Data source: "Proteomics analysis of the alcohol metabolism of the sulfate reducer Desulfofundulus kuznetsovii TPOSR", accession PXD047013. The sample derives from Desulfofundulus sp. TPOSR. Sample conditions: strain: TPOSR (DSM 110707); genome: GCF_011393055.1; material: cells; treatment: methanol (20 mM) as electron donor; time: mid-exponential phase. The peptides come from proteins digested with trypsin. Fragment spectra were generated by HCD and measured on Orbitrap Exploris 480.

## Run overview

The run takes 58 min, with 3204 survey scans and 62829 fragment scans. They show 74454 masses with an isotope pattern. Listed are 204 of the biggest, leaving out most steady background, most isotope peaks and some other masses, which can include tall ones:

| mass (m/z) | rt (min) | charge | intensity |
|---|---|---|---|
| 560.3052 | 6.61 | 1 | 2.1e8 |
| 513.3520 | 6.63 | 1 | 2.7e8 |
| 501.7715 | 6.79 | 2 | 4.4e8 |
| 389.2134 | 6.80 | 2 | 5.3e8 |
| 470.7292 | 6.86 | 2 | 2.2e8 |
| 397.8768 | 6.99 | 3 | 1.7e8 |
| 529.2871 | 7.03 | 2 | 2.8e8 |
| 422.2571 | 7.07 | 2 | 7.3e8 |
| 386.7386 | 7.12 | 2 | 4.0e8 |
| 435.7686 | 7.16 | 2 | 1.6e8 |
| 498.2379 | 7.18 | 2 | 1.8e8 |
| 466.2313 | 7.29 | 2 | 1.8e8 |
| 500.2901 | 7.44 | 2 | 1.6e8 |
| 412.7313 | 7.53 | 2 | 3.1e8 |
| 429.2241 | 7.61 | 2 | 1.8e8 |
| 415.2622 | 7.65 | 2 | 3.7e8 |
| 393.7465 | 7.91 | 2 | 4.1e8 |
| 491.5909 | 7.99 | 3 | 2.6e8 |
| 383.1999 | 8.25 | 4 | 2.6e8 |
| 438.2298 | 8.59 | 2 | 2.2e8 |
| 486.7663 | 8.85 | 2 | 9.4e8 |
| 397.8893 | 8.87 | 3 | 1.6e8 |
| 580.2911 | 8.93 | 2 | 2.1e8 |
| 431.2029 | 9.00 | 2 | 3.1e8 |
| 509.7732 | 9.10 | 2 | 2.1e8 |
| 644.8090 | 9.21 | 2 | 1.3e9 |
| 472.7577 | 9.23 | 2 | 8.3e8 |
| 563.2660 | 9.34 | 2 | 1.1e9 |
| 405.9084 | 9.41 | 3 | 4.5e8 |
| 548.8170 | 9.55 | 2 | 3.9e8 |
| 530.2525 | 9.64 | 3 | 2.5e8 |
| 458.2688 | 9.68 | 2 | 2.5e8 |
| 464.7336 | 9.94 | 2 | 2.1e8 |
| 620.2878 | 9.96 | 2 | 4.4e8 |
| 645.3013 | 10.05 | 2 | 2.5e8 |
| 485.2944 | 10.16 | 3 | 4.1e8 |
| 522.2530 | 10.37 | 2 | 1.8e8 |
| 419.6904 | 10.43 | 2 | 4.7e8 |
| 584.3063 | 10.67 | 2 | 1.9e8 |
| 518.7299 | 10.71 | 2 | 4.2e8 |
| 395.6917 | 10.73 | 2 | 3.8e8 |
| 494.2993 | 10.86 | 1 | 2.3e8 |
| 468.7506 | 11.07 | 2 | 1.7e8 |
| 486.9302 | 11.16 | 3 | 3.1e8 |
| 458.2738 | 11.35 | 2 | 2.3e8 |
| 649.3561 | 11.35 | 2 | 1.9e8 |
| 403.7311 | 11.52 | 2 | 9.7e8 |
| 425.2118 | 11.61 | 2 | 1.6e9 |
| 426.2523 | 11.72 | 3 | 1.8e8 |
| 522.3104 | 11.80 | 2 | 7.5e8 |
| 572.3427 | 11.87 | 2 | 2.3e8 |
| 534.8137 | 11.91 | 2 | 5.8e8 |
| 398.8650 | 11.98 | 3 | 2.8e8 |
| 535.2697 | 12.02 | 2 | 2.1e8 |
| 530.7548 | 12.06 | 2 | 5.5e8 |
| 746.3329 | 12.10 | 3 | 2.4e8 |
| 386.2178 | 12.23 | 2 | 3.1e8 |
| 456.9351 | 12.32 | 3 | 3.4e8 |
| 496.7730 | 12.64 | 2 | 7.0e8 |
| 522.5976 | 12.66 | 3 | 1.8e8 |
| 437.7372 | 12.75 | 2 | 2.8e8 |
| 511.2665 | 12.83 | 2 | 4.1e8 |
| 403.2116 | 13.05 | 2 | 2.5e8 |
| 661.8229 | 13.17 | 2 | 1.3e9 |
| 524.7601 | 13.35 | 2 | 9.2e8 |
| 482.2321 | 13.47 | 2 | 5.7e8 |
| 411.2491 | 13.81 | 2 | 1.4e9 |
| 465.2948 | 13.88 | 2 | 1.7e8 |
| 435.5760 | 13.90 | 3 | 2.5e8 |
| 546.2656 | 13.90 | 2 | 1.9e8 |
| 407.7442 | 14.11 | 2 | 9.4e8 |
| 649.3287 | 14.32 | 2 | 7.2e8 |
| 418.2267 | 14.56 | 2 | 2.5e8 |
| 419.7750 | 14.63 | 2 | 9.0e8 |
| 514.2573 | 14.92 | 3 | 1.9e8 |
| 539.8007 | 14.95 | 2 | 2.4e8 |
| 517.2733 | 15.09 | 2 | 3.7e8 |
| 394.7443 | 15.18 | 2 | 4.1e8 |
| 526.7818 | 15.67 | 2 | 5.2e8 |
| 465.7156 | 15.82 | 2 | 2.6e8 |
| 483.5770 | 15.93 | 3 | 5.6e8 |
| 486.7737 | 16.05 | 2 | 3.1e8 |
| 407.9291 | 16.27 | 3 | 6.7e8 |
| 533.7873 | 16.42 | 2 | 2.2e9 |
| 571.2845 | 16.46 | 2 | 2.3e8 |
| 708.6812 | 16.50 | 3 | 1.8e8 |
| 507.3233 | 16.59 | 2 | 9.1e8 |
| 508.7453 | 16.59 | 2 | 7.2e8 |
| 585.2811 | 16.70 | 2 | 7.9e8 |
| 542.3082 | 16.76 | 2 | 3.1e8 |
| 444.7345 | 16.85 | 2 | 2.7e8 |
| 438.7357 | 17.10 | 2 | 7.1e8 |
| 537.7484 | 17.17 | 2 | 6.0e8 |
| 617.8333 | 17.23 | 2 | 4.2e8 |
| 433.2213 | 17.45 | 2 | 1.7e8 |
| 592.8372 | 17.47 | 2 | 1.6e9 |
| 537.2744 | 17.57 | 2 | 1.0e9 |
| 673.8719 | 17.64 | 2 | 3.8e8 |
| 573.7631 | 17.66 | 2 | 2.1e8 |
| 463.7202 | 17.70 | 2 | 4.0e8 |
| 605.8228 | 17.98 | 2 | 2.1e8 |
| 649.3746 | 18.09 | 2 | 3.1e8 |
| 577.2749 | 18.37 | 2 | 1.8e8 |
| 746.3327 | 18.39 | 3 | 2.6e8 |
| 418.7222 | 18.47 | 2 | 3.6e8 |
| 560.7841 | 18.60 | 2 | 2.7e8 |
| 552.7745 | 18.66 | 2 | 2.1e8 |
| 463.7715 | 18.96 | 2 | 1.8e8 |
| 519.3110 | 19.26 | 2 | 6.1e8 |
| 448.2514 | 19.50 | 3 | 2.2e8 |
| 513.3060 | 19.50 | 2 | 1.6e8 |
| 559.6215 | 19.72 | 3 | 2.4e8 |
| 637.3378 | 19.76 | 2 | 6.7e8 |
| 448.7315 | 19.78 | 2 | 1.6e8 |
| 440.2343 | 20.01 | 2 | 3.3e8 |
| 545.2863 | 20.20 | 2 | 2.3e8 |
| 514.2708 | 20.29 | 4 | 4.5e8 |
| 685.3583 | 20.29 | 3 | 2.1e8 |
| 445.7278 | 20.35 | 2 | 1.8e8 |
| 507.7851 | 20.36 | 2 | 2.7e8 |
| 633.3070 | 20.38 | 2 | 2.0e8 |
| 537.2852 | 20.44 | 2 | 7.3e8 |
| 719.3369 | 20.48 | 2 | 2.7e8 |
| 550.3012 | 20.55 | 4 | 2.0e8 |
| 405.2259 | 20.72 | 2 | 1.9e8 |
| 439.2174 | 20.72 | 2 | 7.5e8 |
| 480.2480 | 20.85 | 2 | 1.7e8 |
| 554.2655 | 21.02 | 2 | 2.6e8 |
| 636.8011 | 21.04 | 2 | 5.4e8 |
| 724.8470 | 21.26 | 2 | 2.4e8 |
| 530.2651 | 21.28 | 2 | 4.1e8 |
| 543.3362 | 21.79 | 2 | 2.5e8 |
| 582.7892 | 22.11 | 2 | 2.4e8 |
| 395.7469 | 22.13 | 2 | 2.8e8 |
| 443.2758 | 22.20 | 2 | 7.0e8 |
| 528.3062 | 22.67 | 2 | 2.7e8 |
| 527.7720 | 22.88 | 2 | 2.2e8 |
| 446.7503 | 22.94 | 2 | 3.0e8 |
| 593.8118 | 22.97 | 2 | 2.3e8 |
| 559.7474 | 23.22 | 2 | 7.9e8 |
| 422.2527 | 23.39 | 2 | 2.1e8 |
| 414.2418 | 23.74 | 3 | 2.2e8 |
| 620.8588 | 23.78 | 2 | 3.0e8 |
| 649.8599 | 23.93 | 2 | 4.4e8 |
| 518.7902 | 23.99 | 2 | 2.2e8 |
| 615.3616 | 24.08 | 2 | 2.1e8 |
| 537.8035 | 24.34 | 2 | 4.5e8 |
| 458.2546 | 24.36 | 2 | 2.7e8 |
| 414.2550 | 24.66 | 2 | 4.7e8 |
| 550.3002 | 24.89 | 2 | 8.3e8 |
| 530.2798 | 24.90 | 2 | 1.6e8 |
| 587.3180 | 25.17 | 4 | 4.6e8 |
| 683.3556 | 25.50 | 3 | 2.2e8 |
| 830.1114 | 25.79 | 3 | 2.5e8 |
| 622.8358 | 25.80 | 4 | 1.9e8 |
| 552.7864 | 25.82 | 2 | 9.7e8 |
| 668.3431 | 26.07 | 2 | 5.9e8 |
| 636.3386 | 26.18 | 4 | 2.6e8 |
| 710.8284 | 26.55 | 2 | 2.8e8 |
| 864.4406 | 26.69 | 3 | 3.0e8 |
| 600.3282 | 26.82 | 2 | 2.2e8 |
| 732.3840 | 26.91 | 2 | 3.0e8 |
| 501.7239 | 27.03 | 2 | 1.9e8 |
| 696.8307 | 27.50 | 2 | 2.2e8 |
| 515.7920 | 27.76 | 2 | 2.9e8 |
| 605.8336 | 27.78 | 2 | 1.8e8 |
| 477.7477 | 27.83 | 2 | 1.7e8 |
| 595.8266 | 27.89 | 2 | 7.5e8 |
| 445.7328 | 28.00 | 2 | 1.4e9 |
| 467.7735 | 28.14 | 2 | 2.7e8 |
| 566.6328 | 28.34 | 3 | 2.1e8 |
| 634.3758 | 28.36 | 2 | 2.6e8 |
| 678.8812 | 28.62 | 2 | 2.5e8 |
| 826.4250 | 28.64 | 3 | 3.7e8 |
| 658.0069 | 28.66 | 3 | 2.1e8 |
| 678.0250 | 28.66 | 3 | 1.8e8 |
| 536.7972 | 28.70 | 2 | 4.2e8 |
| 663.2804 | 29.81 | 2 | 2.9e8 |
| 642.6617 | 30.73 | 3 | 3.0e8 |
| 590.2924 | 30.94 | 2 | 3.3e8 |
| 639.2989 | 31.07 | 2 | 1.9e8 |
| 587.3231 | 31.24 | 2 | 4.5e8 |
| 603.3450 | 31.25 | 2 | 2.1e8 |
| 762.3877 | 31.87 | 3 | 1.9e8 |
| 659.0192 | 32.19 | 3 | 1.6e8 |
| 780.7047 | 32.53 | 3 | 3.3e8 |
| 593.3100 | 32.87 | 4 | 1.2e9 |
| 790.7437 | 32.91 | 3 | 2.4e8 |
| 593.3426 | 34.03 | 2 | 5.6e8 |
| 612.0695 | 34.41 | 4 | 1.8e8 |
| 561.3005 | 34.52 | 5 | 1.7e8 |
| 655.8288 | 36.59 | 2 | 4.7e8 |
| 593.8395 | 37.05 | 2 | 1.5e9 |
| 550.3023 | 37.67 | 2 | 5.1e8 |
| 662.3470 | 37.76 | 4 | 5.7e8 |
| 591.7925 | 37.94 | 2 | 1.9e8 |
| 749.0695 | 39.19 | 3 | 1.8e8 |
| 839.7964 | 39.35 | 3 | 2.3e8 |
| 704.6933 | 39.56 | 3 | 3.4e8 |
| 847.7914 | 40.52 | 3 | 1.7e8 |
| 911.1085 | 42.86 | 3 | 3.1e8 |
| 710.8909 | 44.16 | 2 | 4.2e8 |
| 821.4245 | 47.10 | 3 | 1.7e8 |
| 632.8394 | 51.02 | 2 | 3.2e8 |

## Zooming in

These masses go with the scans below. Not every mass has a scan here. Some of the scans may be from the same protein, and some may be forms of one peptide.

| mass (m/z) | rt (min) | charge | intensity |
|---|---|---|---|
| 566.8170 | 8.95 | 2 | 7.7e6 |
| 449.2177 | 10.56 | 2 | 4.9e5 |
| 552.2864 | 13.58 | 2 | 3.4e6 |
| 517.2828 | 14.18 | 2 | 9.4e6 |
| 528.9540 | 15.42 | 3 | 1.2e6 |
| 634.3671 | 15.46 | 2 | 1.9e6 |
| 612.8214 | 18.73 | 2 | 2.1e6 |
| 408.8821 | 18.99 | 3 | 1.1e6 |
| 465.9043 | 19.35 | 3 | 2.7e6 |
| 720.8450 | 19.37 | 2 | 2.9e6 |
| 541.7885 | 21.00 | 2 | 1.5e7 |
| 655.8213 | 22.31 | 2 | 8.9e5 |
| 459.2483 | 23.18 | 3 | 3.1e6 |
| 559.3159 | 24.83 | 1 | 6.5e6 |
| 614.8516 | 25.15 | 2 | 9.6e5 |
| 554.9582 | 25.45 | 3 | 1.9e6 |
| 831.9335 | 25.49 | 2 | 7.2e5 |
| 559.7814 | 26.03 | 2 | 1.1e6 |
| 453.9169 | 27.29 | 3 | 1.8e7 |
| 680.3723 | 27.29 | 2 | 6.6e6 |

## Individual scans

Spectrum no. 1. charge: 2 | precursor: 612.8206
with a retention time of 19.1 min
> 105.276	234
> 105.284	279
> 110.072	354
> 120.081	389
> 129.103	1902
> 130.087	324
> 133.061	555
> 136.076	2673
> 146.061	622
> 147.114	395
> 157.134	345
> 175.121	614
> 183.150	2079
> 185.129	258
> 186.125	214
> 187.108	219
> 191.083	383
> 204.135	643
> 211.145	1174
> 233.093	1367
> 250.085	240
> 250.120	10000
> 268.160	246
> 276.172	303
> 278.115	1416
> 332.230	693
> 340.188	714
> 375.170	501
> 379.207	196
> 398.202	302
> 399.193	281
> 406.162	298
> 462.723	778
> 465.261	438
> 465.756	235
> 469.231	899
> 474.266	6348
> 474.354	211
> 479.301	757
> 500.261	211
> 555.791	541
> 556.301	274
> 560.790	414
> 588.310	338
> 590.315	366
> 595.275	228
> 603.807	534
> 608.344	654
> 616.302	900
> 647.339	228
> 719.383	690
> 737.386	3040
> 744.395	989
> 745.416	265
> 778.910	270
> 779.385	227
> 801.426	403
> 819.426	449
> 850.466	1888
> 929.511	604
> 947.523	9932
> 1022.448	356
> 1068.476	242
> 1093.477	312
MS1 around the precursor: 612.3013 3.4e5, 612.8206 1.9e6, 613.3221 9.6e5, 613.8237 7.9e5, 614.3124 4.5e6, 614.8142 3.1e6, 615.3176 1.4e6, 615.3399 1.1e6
ID: NYPIEEFKGK
ID confidence: confident
From: NAD(P)H-flavin reductase (SAMN02745219_00969, A0A1M6DM10, Desulfofundulus thermosubterraneus)
Interpreted peaks:
  120.081 imm F
  129.103 y1-H2O
  130.087 y1-NH3
  136.076 imm Y
  147.114 y1
  183.150 PI-CO internal
  186.125 y2-H2O
  187.108 y2-NH3
  204.135 y2
  211.145 PI internal
  250.120 a2
  276.172 FK internal
  278.115 b2
  332.230 y3
  340.188 PIE internal
  375.170 b3
  406.162 EEF internal
  465.261 y8-H2O(2+)
  465.756 y8-NH3(2+)
  469.231 PIEE internal
  474.266 y8(2+)
  479.301 y4
  555.791 y9(2+)
  603.807 parent-H2O(2+)
  608.344 y5
  616.302 PIEEF internal
  719.383 y6-H2O
  737.386 y6
  744.395 PIEEFK internal
  850.466 y7
  929.511 y8-H2O
  947.523 y8

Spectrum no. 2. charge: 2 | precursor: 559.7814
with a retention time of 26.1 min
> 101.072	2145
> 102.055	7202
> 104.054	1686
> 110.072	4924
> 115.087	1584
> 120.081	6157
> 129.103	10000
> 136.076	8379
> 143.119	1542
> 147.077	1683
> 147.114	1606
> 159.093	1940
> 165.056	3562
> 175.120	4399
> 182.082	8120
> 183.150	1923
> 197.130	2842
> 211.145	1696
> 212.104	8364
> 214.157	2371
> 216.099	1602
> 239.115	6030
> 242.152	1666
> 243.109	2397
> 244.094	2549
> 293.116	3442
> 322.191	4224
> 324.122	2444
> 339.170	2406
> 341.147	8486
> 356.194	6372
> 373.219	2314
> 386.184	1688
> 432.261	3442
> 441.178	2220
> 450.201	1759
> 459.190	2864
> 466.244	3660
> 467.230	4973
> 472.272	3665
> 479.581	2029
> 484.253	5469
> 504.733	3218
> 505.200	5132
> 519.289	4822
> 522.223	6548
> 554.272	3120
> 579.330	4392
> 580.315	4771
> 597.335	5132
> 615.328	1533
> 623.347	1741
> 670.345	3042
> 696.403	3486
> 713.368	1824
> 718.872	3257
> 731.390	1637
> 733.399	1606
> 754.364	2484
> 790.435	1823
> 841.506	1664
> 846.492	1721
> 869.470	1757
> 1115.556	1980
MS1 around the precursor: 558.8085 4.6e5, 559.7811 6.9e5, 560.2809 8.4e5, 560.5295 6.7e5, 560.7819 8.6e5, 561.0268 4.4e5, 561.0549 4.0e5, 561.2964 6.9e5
ID: QLNQLPNEY
ID confidence: confident
From: NAD(P)H-flavin reductase (SAMN02745219_00969, A0A1M6DM10, Desulfofundulus thermosubterraneus)
Interpreted peaks:
  101.072 a1
  102.055 imm E
  136.076 imm Y
  182.082 y1
  214.157 a2
  242.152 b2
  293.116 y2-H2O
  339.170 b3-NH3
  341.147 PNE internal
  356.194 b3
  466.244 b4-H2O
  467.230 b4-NH3
  484.253 b4
  505.200 y4-NH3
  522.223 y4
  579.330 b5-H2O
  580.315 b5-NH3
  597.335 b5

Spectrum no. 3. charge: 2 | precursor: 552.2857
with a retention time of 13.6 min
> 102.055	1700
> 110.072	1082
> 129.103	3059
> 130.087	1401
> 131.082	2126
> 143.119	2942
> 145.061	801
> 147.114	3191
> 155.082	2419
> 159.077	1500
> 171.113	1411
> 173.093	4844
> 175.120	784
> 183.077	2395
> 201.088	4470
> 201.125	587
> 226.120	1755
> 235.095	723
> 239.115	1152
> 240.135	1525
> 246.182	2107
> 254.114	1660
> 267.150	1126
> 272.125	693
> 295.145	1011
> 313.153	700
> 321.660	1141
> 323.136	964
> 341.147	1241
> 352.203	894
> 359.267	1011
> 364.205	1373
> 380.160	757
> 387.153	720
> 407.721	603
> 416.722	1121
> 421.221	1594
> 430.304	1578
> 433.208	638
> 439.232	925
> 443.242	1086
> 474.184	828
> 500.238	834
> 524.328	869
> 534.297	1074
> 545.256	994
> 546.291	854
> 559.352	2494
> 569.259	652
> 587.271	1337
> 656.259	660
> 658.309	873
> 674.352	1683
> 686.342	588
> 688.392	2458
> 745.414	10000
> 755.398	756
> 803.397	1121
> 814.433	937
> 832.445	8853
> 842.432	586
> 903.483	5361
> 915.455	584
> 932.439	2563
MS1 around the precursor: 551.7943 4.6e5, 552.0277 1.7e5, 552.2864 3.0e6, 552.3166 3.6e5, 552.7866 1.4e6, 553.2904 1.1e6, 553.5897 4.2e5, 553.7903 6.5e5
ID: EAASGEEALVK
ID confidence: confident
From: Stage 0 sporulation protein A homolog (SAMN02745219_01426, A0A1M6FB06, Desulfofundulus thermosubterraneus)
Interpreted peaks:
  102.055 a1
  129.103 y1-H2O
  130.087 y1-NH3
  131.082 AS-CO internal
  145.061 SG internal
  147.114 y1
  159.077 AS internal
  173.093 a2
  183.077 b2-H2O
  201.088 b2
  246.182 y2
  254.114 b3-H2O
  272.125 b3
  341.147 b4-H2O
  359.267 y3
  364.205 y7-H2O(2+)
  387.153 GEEA internal
  407.721 y8-H2O(2+)
  416.722 y8(2+)
  430.304 y4
  443.242 y9-H2O(2+)
  559.352 y5
  656.259 b7-H2O
  688.392 y6
  745.414 y7
  814.433 y8-H2O
  832.445 y8
  903.483 y9

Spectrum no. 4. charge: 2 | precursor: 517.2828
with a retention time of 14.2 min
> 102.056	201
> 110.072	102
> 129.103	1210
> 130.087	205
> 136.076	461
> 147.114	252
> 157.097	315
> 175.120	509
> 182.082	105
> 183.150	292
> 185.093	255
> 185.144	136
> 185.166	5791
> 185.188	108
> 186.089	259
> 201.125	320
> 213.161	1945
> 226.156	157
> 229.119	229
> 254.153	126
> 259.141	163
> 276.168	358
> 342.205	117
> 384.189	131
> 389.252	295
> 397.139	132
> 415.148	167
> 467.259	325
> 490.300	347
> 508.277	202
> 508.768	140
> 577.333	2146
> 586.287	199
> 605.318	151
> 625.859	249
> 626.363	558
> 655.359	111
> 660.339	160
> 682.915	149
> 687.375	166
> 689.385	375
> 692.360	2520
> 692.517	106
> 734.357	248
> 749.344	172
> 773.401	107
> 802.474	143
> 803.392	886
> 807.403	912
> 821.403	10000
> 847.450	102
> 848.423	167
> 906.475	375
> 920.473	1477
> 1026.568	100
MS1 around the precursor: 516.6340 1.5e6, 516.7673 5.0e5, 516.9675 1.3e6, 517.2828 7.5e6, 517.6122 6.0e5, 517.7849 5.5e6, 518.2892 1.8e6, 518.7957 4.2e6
ID: LVEDSTLTR
ID confidence: confident
From: Stage 0 sporulation protein A homolog (SAMN02745219_01426, A0A1M6FB06, Desulfofundulus thermosubterraneus)
Interpreted peaks:
  102.056 imm E
  175.120 y1
  185.166 a2
  201.125 VE-CO internal
  213.161 b2
  229.119 VE internal
  259.141 y2-NH3
  276.168 y2
  342.205 b3
  389.252 y3
  490.300 y4
  508.277 parent-H2O(2+)
  508.768 parent-NH3(2+)
  577.333 y5
  692.360 y6
  803.392 y7-H2O
  821.403 y7
  920.473 y8

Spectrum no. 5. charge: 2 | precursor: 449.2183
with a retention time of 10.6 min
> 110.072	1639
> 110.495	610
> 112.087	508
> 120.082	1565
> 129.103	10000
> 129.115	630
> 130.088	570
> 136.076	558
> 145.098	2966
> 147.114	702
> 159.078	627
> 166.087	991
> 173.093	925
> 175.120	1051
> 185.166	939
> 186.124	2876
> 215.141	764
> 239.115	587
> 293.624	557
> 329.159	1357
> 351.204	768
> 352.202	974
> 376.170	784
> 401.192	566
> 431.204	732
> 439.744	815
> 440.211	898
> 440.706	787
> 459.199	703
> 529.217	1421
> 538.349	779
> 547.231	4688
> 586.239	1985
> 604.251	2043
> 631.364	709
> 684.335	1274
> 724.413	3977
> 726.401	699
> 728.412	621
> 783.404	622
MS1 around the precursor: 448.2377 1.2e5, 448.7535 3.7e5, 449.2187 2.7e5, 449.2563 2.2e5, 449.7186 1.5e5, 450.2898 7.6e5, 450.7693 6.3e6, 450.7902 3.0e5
ID: no reliable match

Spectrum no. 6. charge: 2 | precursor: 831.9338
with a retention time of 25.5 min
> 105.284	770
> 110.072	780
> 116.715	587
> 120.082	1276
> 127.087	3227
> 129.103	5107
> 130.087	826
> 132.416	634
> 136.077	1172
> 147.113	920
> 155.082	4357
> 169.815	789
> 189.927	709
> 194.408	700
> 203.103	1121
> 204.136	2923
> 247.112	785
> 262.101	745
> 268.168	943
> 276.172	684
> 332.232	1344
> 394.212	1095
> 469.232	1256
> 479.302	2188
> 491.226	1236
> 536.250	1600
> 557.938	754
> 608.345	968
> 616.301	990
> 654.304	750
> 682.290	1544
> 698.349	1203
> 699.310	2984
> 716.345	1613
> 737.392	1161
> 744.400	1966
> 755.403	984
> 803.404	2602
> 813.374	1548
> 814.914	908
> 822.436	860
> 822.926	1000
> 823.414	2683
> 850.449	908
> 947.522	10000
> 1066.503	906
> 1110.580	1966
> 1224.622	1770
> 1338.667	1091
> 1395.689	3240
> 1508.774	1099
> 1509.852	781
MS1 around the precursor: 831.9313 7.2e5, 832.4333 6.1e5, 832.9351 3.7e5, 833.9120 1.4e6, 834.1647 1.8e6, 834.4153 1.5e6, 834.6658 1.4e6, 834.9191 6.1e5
Relative to scan 1, the neutral mass is about 438.23 Da heavier. Shared peaks include scan 1's y1, y2, y3, y4, y5, y6 and y8. Moved by the same mass: scan 1's b2 to 716.345 (b7 here).
ID: GPLGNNYPIEEFKGK
ID confidence: confident
From: NAD(P)H-flavin reductase (SAMN02745219_00969, A0A1M6DM10, Desulfofundulus thermosubterraneus)
Interpreted peaks:
  120.082 imm F
  127.087 a2
  129.103 y1-H2O
  130.087 y1-NH3
  136.077 imm Y
  147.113 y1
  155.082 b2
  204.136 y2
  268.168 b3
  276.172 FK internal
  332.232 y3
  469.232 PIEE internal
  479.302 y4
  536.250 b6-NH3
  608.345 y5
  616.301 PIEEF internal
  698.349 y12(2+)
  699.310 b7-NH3
  716.345 b7
  737.392 y6
  744.400 PIEEFK internal
  803.404 y14(2+)
  813.374 b8
  822.926 parent-H2O(2+)
  823.414 parent-NH3(2+)
  947.522 y8
  1110.580 y9
  1224.622 y10
  1338.667 y11
  1395.689 y12
  1508.774 y13

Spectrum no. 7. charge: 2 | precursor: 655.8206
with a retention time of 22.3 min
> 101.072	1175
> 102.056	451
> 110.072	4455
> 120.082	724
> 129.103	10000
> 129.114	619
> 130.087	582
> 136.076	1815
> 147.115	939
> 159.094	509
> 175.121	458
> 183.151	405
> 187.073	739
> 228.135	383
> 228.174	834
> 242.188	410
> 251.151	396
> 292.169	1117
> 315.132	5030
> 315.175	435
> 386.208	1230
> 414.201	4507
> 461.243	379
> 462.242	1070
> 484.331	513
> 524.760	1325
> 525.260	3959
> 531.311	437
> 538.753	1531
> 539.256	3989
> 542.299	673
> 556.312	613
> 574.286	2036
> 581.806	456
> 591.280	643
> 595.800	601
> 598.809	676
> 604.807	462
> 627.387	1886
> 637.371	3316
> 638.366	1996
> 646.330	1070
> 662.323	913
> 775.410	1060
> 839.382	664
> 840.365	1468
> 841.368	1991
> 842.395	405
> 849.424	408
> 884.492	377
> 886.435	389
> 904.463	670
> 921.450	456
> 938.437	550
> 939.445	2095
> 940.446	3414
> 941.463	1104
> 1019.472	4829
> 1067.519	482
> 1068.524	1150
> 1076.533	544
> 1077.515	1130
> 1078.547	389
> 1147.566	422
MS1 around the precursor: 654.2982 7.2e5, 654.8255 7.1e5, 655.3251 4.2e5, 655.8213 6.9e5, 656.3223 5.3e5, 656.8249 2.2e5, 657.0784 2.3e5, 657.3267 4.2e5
ID: YKDELAEWEK
ID confidence: confident
From: NAD(P)H-flavin reductase (SAMN02745219_00969, A0A1M6DM10, Desulfofundulus thermosubterraneus)
Interpreted peaks:
  102.056 imm E
  129.103 y1-H2O
  130.087 y1-NH3
  136.076 imm Y
  147.115 y1
  159.094 imm W
  292.169 b2
  462.242 y3
  574.286 y9(2+)
  591.280 y4
  662.323 y5
  775.410 y6
  849.424 b7
  886.435 y7-H2O
  904.463 y7
  1019.472 y8
  1147.566 y9

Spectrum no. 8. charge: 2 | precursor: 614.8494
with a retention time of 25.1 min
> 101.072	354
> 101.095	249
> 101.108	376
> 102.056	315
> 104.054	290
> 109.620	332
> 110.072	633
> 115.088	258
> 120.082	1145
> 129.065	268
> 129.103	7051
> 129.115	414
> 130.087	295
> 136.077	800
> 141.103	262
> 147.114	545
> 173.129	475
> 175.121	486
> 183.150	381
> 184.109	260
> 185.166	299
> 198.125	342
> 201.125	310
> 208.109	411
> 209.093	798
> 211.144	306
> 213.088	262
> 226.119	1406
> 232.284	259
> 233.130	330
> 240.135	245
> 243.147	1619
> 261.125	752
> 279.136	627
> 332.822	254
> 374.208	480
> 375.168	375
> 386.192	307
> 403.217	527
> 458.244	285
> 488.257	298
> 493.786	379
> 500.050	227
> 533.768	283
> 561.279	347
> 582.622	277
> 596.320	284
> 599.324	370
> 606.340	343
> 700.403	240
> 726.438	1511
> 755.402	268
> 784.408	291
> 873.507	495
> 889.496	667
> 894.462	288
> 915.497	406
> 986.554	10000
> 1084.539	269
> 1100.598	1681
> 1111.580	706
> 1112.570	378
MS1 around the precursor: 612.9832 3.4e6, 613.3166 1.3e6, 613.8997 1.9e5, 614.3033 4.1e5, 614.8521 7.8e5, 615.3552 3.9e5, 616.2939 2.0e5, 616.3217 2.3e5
ID: KNPYLPLPMR
ID confidence: confident
From: NAD(P)H-flavin reductase (SAMN02745219_00969, A0A1M6DM10, Desulfofundulus thermosubterraneus)
Interpreted peaks:
  101.108 a1
  104.054 imm M
  129.115 imm R
  136.077 imm Y
  175.121 y1
  183.150 LP-CO internal
  211.144 LP internal
  226.119 b2-NH3
  233.130 PY-CO internal
  243.147 b2
  261.125 PY internal
  374.208 PYL internal
  375.168 NPY internal
  386.192 y3-NH3
  403.217 y3
  488.257 NPYL internal
  493.786 y8(2+)
  596.320 y5-NH3
  599.324 b5-NH3
  606.340 parent-NH3(2+)
  726.438 y6
  889.496 y7
  986.554 y8
  1100.598 y9

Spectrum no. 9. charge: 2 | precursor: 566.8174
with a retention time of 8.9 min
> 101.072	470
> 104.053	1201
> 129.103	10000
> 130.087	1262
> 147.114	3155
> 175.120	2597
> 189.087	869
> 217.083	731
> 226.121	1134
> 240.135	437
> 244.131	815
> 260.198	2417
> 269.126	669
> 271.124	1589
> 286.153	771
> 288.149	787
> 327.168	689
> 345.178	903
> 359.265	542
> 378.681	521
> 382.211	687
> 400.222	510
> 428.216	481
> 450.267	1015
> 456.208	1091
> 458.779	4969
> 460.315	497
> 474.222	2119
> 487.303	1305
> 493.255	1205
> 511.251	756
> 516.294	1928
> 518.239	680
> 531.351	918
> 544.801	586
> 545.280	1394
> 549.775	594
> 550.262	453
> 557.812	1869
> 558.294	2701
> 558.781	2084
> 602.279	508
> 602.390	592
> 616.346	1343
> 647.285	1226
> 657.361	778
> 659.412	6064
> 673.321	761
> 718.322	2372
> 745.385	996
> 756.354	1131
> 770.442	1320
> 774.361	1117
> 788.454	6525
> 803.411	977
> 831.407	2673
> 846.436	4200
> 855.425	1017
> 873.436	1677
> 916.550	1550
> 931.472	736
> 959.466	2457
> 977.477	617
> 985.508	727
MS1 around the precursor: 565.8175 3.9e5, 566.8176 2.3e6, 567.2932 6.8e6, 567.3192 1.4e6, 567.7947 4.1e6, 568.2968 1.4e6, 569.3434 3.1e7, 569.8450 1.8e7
ID: TDKEGAATVIK
ID confidence: confident
From: Stage 0 sporulation protein A homolog (SAMN02745219_01426, A0A1M6FB06, Desulfofundulus thermosubterraneus)
Interpreted peaks:
  129.103 y1-H2O
  130.087 y1-NH3
  147.114 y1
  189.087 a2
  217.083 b2
  244.131 DK internal
  260.198 y2
  327.168 b3-H2O
  345.178 b3
  359.265 y3
  378.681 b8-H2O(2+)
  428.216 b9-H2O(2+)
  450.267 y9-NH3(2+)
  456.208 b4-H2O
  458.779 y9(2+)
  460.315 y4
  474.222 b4
  516.294 y10(2+)
  531.351 y5
  557.812 parent-H2O(2+)
  602.279 b6
  602.390 y6
  659.412 y7
  673.321 b7
  756.354 b8-H2O
  770.442 y8-H2O
  774.361 b8
  788.454 y8
  855.425 b9-H2O
  873.436 b9
  916.550 y9

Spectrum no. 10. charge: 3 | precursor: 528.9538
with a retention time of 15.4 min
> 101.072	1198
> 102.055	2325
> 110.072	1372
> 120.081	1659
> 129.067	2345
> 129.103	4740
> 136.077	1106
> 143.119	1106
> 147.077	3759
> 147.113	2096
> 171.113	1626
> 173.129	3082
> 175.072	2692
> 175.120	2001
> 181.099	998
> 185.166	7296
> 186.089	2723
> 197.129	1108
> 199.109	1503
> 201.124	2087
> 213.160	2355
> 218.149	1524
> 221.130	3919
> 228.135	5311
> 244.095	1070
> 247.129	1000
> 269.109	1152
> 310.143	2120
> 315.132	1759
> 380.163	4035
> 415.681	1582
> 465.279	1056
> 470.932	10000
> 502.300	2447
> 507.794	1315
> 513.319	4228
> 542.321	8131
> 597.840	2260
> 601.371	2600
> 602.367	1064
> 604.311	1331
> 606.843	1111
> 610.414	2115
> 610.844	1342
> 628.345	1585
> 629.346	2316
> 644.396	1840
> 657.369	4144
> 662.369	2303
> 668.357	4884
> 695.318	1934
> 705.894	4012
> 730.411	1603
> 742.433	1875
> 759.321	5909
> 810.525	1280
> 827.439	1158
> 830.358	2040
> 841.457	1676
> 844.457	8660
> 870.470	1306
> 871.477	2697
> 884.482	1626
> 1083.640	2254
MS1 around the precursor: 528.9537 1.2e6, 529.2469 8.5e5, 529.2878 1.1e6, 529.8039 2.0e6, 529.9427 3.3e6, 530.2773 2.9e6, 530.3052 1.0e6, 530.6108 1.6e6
ID: SSPTEPGHLKFSVAK
ID confidence: confident
From: NAD(P)H-flavin reductase (SAMN02745219_00969, A0A1M6DM10, Desulfofundulus thermosubterraneus)
Interpreted peaks:
  102.055 imm E
  110.072 imm H
  120.081 imm F
  129.103 y1-H2O
  147.077 a2
  147.113 y1
  175.072 b2
  201.124 y2-NH3
  218.149 y2
  465.279 y8(2+)
  470.932 y13(3+)
  542.321 y10(2+)
  597.840 y11-H2O(2+)
  606.843 y11(2+)
  657.369 y12(2+)
  705.894 y13(2+)
  1083.640 y10

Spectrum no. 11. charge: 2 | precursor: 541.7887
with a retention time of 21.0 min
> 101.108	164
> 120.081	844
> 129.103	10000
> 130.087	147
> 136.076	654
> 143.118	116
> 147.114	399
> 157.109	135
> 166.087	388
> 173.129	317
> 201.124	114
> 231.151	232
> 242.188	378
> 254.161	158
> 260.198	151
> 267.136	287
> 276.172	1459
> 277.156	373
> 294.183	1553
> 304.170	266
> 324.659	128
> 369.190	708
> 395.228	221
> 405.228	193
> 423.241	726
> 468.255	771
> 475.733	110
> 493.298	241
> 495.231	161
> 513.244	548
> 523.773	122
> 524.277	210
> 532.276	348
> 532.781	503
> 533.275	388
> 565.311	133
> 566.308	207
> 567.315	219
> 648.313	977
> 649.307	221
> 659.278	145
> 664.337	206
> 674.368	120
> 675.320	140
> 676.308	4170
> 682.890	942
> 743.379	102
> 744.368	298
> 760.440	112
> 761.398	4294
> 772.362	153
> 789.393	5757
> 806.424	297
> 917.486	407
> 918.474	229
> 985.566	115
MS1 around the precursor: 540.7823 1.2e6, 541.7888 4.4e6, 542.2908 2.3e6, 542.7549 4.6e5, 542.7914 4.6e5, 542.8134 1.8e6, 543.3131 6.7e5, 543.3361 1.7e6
ID: RPDGSYIKF
ID confidence: confident
From: Large ribosomal subunit protein uL14 (rplN, A0A6N7ILX6, Desulfofundulus thermobenzoicus)
Interpreted peaks:
  101.108 imm K
  120.081 imm F
  136.076 imm Y
  166.087 y1
  254.161 b2
  276.172 y2-H2O
  277.156 y2-NH3
  294.183 y2
  369.190 b3
  495.231 b5-H2O
  513.244 b5
  532.781 parent-H2O(2+)
  533.275 parent-NH3(2+)
  648.313 a6
  659.278 b6-NH3
  676.308 b6
  761.398 a7
  772.362 b7-NH3
  789.393 b7
  917.486 b8

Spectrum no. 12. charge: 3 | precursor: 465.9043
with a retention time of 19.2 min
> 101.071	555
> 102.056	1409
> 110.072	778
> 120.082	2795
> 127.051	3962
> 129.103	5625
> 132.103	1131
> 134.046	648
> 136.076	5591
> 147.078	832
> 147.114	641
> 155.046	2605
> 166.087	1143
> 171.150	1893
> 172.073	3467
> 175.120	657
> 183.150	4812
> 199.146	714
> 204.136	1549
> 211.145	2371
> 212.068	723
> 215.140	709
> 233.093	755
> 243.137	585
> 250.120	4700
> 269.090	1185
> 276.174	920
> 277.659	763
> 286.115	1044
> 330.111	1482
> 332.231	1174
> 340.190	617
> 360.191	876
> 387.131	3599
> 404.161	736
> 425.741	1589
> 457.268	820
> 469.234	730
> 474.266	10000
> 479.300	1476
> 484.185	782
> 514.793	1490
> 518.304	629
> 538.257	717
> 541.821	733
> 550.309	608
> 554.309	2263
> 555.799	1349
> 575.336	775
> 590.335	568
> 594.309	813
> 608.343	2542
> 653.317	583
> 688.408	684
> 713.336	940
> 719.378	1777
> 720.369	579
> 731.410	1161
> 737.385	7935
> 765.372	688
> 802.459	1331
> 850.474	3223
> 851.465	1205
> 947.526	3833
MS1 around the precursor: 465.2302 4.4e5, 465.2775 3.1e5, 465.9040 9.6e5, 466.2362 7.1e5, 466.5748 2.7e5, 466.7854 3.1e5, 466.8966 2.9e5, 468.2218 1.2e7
Relative to scan 1, the neutral mass is about 171.06 Da heavier. Recurring here: that scan's y3, y4, y5, y6, y7, y8, y8(2+) and y9(2+).
ID: GNNYPIEEFKGK
ID confidence: confident
From: NAD(P)H-flavin reductase (SAMN02745219_00969, A0A1M6DM10, Desulfofundulus thermosubterraneus)
Interpreted peaks:
  102.056 imm E
  120.082 imm F
  129.103 y1-H2O
  136.076 imm Y
  147.114 y1
  155.046 b2-NH3
  172.073 b2
  183.150 PI-CO internal
  204.136 y2
  211.145 PI internal
  215.140 IE-CO internal
  243.137 IE internal
  269.090 b3-NH3
  276.174 FK internal
  286.115 b3
  332.231 y3
  340.190 PIE internal
  360.191 y6-H2O(2+)
  425.741 y7(2+)
  469.234 PIEE internal
  474.266 y8(2+)
  479.300 y4
  555.799 y9(2+)
  590.335 y5-H2O
  608.343 y5
  719.378 y6-H2O
  720.369 y6-NH3
  737.385 y6
  850.474 y7
  947.526 y8

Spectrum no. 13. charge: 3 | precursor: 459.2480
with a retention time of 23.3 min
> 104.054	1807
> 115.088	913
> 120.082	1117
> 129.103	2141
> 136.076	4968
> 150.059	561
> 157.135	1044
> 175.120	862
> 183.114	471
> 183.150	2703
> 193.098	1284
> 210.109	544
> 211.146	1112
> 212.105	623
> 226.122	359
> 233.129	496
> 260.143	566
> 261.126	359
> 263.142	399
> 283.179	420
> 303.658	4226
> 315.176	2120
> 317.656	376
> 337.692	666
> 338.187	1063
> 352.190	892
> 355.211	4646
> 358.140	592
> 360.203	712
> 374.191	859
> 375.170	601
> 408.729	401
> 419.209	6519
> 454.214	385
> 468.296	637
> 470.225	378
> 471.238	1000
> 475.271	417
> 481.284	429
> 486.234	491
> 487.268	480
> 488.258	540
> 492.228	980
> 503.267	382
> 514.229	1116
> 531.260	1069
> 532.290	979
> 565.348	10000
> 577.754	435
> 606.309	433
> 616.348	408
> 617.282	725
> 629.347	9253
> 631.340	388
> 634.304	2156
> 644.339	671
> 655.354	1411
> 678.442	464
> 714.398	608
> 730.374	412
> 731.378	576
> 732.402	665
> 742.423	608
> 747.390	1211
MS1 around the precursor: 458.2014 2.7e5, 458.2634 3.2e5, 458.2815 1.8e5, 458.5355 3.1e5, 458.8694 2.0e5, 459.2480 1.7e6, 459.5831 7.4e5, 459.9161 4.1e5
ID: MKNPYLPLPM(ox)R
ID confidence: confident
From: NAD(P)H-flavin reductase (SAMN02745219_00969, A0A1M6DM10, Desulfofundulus thermosubterraneus)
Interpreted peaks:
  104.054 imm M
  136.076 imm Y
  175.120 y1
  183.150 LP-CO internal
  210.109 y3(2+)
  211.146 LP internal
  212.105 NP internal
  233.129 PY-CO internal
  260.143 b2
  261.126 PY internal
  283.179 y5-CH4SO(2+)
  315.176 y5(2+)
  317.656 b5(2+)
  355.211 y3-CH4SO
  374.191 b3
  375.170 NPY internal
  419.209 y3
  454.214 b4-NH3
  468.296 y4-CH4SO
  471.238 b4
  503.267 KNPY internal
  532.290 y4
  565.348 y5-CH4SO
  606.309 a5
  617.282 b5-NH3
  629.347 y5
  634.304 b5
  742.423 y6
  747.390 b6

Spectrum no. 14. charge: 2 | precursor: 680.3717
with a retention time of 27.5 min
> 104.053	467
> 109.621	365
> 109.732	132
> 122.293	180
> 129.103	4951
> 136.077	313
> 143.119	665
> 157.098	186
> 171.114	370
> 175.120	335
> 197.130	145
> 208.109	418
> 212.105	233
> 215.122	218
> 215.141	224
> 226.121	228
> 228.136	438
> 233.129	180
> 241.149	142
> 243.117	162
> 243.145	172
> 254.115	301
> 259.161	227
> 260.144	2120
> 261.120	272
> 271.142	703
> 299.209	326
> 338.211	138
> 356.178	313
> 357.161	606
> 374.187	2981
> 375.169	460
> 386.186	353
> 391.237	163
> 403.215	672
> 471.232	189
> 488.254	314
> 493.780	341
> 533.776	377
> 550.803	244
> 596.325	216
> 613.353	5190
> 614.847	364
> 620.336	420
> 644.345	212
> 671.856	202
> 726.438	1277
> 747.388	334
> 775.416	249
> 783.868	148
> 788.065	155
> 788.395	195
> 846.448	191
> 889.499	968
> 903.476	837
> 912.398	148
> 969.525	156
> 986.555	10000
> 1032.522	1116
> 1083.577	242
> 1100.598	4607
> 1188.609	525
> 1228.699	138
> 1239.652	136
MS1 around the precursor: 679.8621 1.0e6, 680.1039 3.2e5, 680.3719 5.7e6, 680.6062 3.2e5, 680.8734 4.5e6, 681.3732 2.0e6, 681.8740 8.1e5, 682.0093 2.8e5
Against scan 13, this peptide measures about 15.99 Da lighter. The peaks in common include that scan's b2, b3, b6 and y1. Moved by the same mass: that scan's y3 to 403.215, y5 to 613.353, y6 to 726.438.
ID: MKNPYLPLPMR
ID confidence: confident
From: NAD(P)H-flavin reductase (SAMN02745219_00969, A0A1M6DM10, Desulfofundulus thermosubterraneus)
Interpreted peaks:
  104.053 imm M
  136.077 imm Y
  175.120 y1
  212.105 NP internal
  243.117 b2-NH3
  243.145 KN internal
  260.144 b2
  356.178 b3-H2O
  357.161 b3-NH3
  374.187 b3
  375.169 NPY internal
  386.186 y3-NH3
  403.215 y3
  488.254 NPYL internal
  493.780 y8(2+)
  550.803 y9(2+)
  596.325 y5-NH3
  613.353 y5
  614.847 y10(2+)
  671.856 parent-NH3(2+)
  726.438 y6
  747.388 b6
  889.499 y7
  969.525 y8-NH3
  986.555 y8
  1083.577 y9-NH3
  1100.598 y9
  1228.699 y10

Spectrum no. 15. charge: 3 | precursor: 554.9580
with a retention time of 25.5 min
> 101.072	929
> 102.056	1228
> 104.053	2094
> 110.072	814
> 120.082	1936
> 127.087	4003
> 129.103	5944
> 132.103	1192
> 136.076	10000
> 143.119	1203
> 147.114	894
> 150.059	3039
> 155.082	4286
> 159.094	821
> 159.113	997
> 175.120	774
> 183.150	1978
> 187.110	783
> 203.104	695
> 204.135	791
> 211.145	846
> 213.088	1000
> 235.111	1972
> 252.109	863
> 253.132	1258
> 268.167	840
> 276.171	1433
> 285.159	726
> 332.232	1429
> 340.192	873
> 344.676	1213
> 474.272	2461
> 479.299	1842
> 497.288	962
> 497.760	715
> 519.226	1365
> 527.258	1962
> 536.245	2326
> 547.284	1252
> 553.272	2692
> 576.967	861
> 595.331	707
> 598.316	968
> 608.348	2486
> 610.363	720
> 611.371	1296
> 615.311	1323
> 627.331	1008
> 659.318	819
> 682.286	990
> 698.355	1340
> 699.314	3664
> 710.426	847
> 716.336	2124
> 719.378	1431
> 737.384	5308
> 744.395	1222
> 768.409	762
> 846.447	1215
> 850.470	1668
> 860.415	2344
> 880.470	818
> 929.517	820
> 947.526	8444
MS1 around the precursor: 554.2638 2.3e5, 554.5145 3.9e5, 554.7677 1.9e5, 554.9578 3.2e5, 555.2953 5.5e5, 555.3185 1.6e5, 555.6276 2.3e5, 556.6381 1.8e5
Same neutral mass as scan 6, in a different charge state and at about the same time. The peaks in common include that scan's y1, y2, y3, y4, y5, y6, y8 and y12(2+).
ID: GPLGNNYPIEEFKGK
ID confidence: confident
From: NAD(P)H-flavin reductase (SAMN02745219_00969, A0A1M6DM10, Desulfofundulus thermosubterraneus)
Interpreted peaks:
  102.056 imm E
  120.082 imm F
  127.087 a2
  129.103 y1-H2O
  136.076 imm Y
  147.114 y1
  155.082 b2
  183.150 PL-CO internal
  187.110 y2-NH3
  204.135 y2
  211.145 PL internal
  268.167 b3
  276.171 FK internal
  285.159 LGN internal
  332.232 y3
  474.272 y8(2+)
  479.299 y4
  536.245 b6-NH3
  547.284 y9-NH3(2+)
  553.272 b6
  608.348 y5
  659.318 PLGNNY internal
  698.355 y12(2+)
  699.314 b7-NH3
  716.336 b7
  719.378 y6-H2O
  737.384 y6
  744.395 PIEEFK internal
  850.470 y7
  929.517 y8-H2O
  947.526 y8

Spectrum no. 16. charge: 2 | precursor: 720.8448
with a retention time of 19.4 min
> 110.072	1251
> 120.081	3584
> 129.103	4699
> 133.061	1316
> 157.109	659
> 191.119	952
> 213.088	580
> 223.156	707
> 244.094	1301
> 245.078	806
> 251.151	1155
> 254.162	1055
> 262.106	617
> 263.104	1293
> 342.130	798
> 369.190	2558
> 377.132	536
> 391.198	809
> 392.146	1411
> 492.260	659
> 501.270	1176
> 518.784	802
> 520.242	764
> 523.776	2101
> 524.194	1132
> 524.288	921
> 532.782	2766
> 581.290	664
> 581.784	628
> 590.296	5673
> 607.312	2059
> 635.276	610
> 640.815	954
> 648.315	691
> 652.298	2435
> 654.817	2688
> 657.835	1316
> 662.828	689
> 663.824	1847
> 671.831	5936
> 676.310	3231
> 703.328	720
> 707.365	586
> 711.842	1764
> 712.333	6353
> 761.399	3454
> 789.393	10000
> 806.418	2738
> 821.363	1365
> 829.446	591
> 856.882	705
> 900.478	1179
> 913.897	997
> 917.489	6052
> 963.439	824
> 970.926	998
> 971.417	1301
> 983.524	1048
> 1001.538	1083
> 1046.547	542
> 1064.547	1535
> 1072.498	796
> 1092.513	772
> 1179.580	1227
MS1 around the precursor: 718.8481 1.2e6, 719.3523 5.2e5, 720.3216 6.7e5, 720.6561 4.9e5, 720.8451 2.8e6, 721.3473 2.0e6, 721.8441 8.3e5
Against scan 11, the neutral mass is about 358.11 Da heavier. Shared peaks include that scan's b2, b3, b6, b7 and b8. Moved by the same mass: that scan's y2 to 652.298 (y5 here).
ID: RPDGSYIKFDEN
ID confidence: confident
From: Large ribosomal subunit protein uL14 (rplN, A0A6N7ILX6, Desulfofundulus thermobenzoicus)
Interpreted peaks:
  120.081 imm F
  133.061 y1
  213.088 PD internal
  244.094 y2-H2O
  245.078 y2-NH3
  254.162 b2
  262.106 y2
  263.104 FD internal
  369.190 b3
  377.132 y3
  391.198 KFD internal
  392.146 FDE internal
  520.242 KFDE internal
  523.776 b9-H2O(2+)
  532.782 b9(2+)
  581.290 b10-H2O(2+)
  581.784 b10-NH3(2+)
  590.296 b10(2+)
  635.276 y5-NH3
  648.315 a6
  652.298 y5
  654.817 b11(2+)
  676.310 b6
  711.842 parent-H2O(2+)
  712.333 parent-NH3(2+)
  761.399 a7
  789.393 b7
  917.489 b8
  1046.547 b9-H2O
  1064.547 b9
  1072.498 y9
  1179.580 b10

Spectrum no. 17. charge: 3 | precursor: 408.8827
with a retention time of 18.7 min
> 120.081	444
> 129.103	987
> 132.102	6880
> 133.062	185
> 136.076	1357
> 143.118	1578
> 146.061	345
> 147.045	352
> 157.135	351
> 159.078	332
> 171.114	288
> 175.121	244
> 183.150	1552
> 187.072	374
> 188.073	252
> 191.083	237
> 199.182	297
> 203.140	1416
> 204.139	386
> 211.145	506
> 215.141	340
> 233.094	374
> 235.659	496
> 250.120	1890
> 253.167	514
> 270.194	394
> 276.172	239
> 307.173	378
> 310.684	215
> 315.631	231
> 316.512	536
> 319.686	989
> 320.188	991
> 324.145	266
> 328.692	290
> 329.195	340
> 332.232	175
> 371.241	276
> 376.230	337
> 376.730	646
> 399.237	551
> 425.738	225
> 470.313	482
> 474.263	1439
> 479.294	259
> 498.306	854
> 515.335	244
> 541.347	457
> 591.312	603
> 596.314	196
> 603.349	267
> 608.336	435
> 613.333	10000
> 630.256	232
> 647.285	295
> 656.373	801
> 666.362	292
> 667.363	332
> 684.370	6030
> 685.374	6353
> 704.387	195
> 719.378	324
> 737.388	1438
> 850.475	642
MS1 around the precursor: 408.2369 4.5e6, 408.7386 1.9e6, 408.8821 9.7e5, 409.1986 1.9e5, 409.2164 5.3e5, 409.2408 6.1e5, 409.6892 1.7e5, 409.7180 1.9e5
Same neutral mass as scan 1, at another charge and at about the same time. Shared peaks include that scan's y3, y4, y5, y6, y7 and y8(2+).
ID: NYPIEEFKGK
ID confidence: probable
From: NAD(P)H-flavin reductase (SAMN02745219_00969, A0A1M6DM10, Desulfofundulus thermosubterraneus)
Interpreted peaks:
  120.081 imm F
  129.103 y1-H2O
  136.076 imm Y
  250.120 a2
  316.512 y8(3+)
  332.232 y3
  425.738 y7(2+)
  474.263 y8(2+)
  479.294 y4
  591.312 y5-NH3
  608.336 y5
  719.378 y6-H2O
  737.388 y6
  850.475 y7

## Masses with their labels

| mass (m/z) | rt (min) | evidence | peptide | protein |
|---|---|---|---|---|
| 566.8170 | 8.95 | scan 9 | TDKEGAATVIK | Stage 0 sporulation protein A homolog (A0A1M6FB06) |
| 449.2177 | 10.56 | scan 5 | no label | - |
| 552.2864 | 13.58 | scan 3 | EAASGEEALVK | Stage 0 sporulation protein A homolog (A0A1M6FB06) |
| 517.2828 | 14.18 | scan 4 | LVEDSTLTR | Stage 0 sporulation protein A homolog (A0A1M6FB06) |
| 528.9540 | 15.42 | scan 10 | SSPTEPGHLKFSVAK | NAD(P)H-flavin reductase (A0A1M6DM10) |
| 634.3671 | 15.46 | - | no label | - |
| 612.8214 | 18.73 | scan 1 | NYPIEEFKGK | NAD(P)H-flavin reductase (A0A1M6DM10) |
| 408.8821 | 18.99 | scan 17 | NYPIEEFKGK | NAD(P)H-flavin reductase (A0A1M6DM10) |
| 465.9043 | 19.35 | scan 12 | GNNYPIEEFKGK | NAD(P)H-flavin reductase (A0A1M6DM10) |
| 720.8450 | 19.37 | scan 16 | RPDGSYIKFDEN | rplN |
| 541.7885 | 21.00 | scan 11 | RPDGSYIKF | rplN |
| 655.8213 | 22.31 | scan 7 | YKDELAEWEK | NAD(P)H-flavin reductase (A0A1M6DM10) |
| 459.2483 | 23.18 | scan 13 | MKNPYLPLPM(ox)R | NAD(P)H-flavin reductase (A0A1M6DM10) |
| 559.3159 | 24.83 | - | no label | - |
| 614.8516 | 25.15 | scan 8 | KNPYLPLPMR | NAD(P)H-flavin reductase (A0A1M6DM10) |
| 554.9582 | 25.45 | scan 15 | GPLGNNYPIEEFKGK | NAD(P)H-flavin reductase (A0A1M6DM10) |
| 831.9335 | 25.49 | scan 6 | GPLGNNYPIEEFKGK | NAD(P)H-flavin reductase (A0A1M6DM10) |
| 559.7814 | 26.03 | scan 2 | QLNQLPNEY | NAD(P)H-flavin reductase (A0A1M6DM10) |
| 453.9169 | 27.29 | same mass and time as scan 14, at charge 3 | MKNPYLPLPMR | NAD(P)H-flavin reductase (A0A1M6DM10) |
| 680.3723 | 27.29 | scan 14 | MKNPYLPLPMR | NAD(P)H-flavin reductase (A0A1M6DM10) |

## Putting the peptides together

- Scans 1, 2, 6, 7, 8, 10, 12, 13, 14, 15 and 17: 8 peptides of NAD(P)H-flavin reductase (SAMN02745219_00969, A0A1M6DM10, Desulfofundulus thermosubterraneus). These scans cover residues 1-11, 64-78, 99-113, 160-169 and 271-279 of its 279 residues.
- Scans 3, 4 and 9: 3 peptides of Stage 0 sporulation protein A homolog (SAMN02745219_01426, A0A1M6FB06, Desulfofundulus thermosubterraneus). These scans cover residues 13-21, 37-47 and 203-213 of its 252 residues.
- Scans 11 and 16: 2 peptides of Large ribosomal subunit protein uL14 (rplN, A0A6N7ILX6, Desulfofundulus thermobenzoicus). These scans cover residues 71-82 of its 122 residues.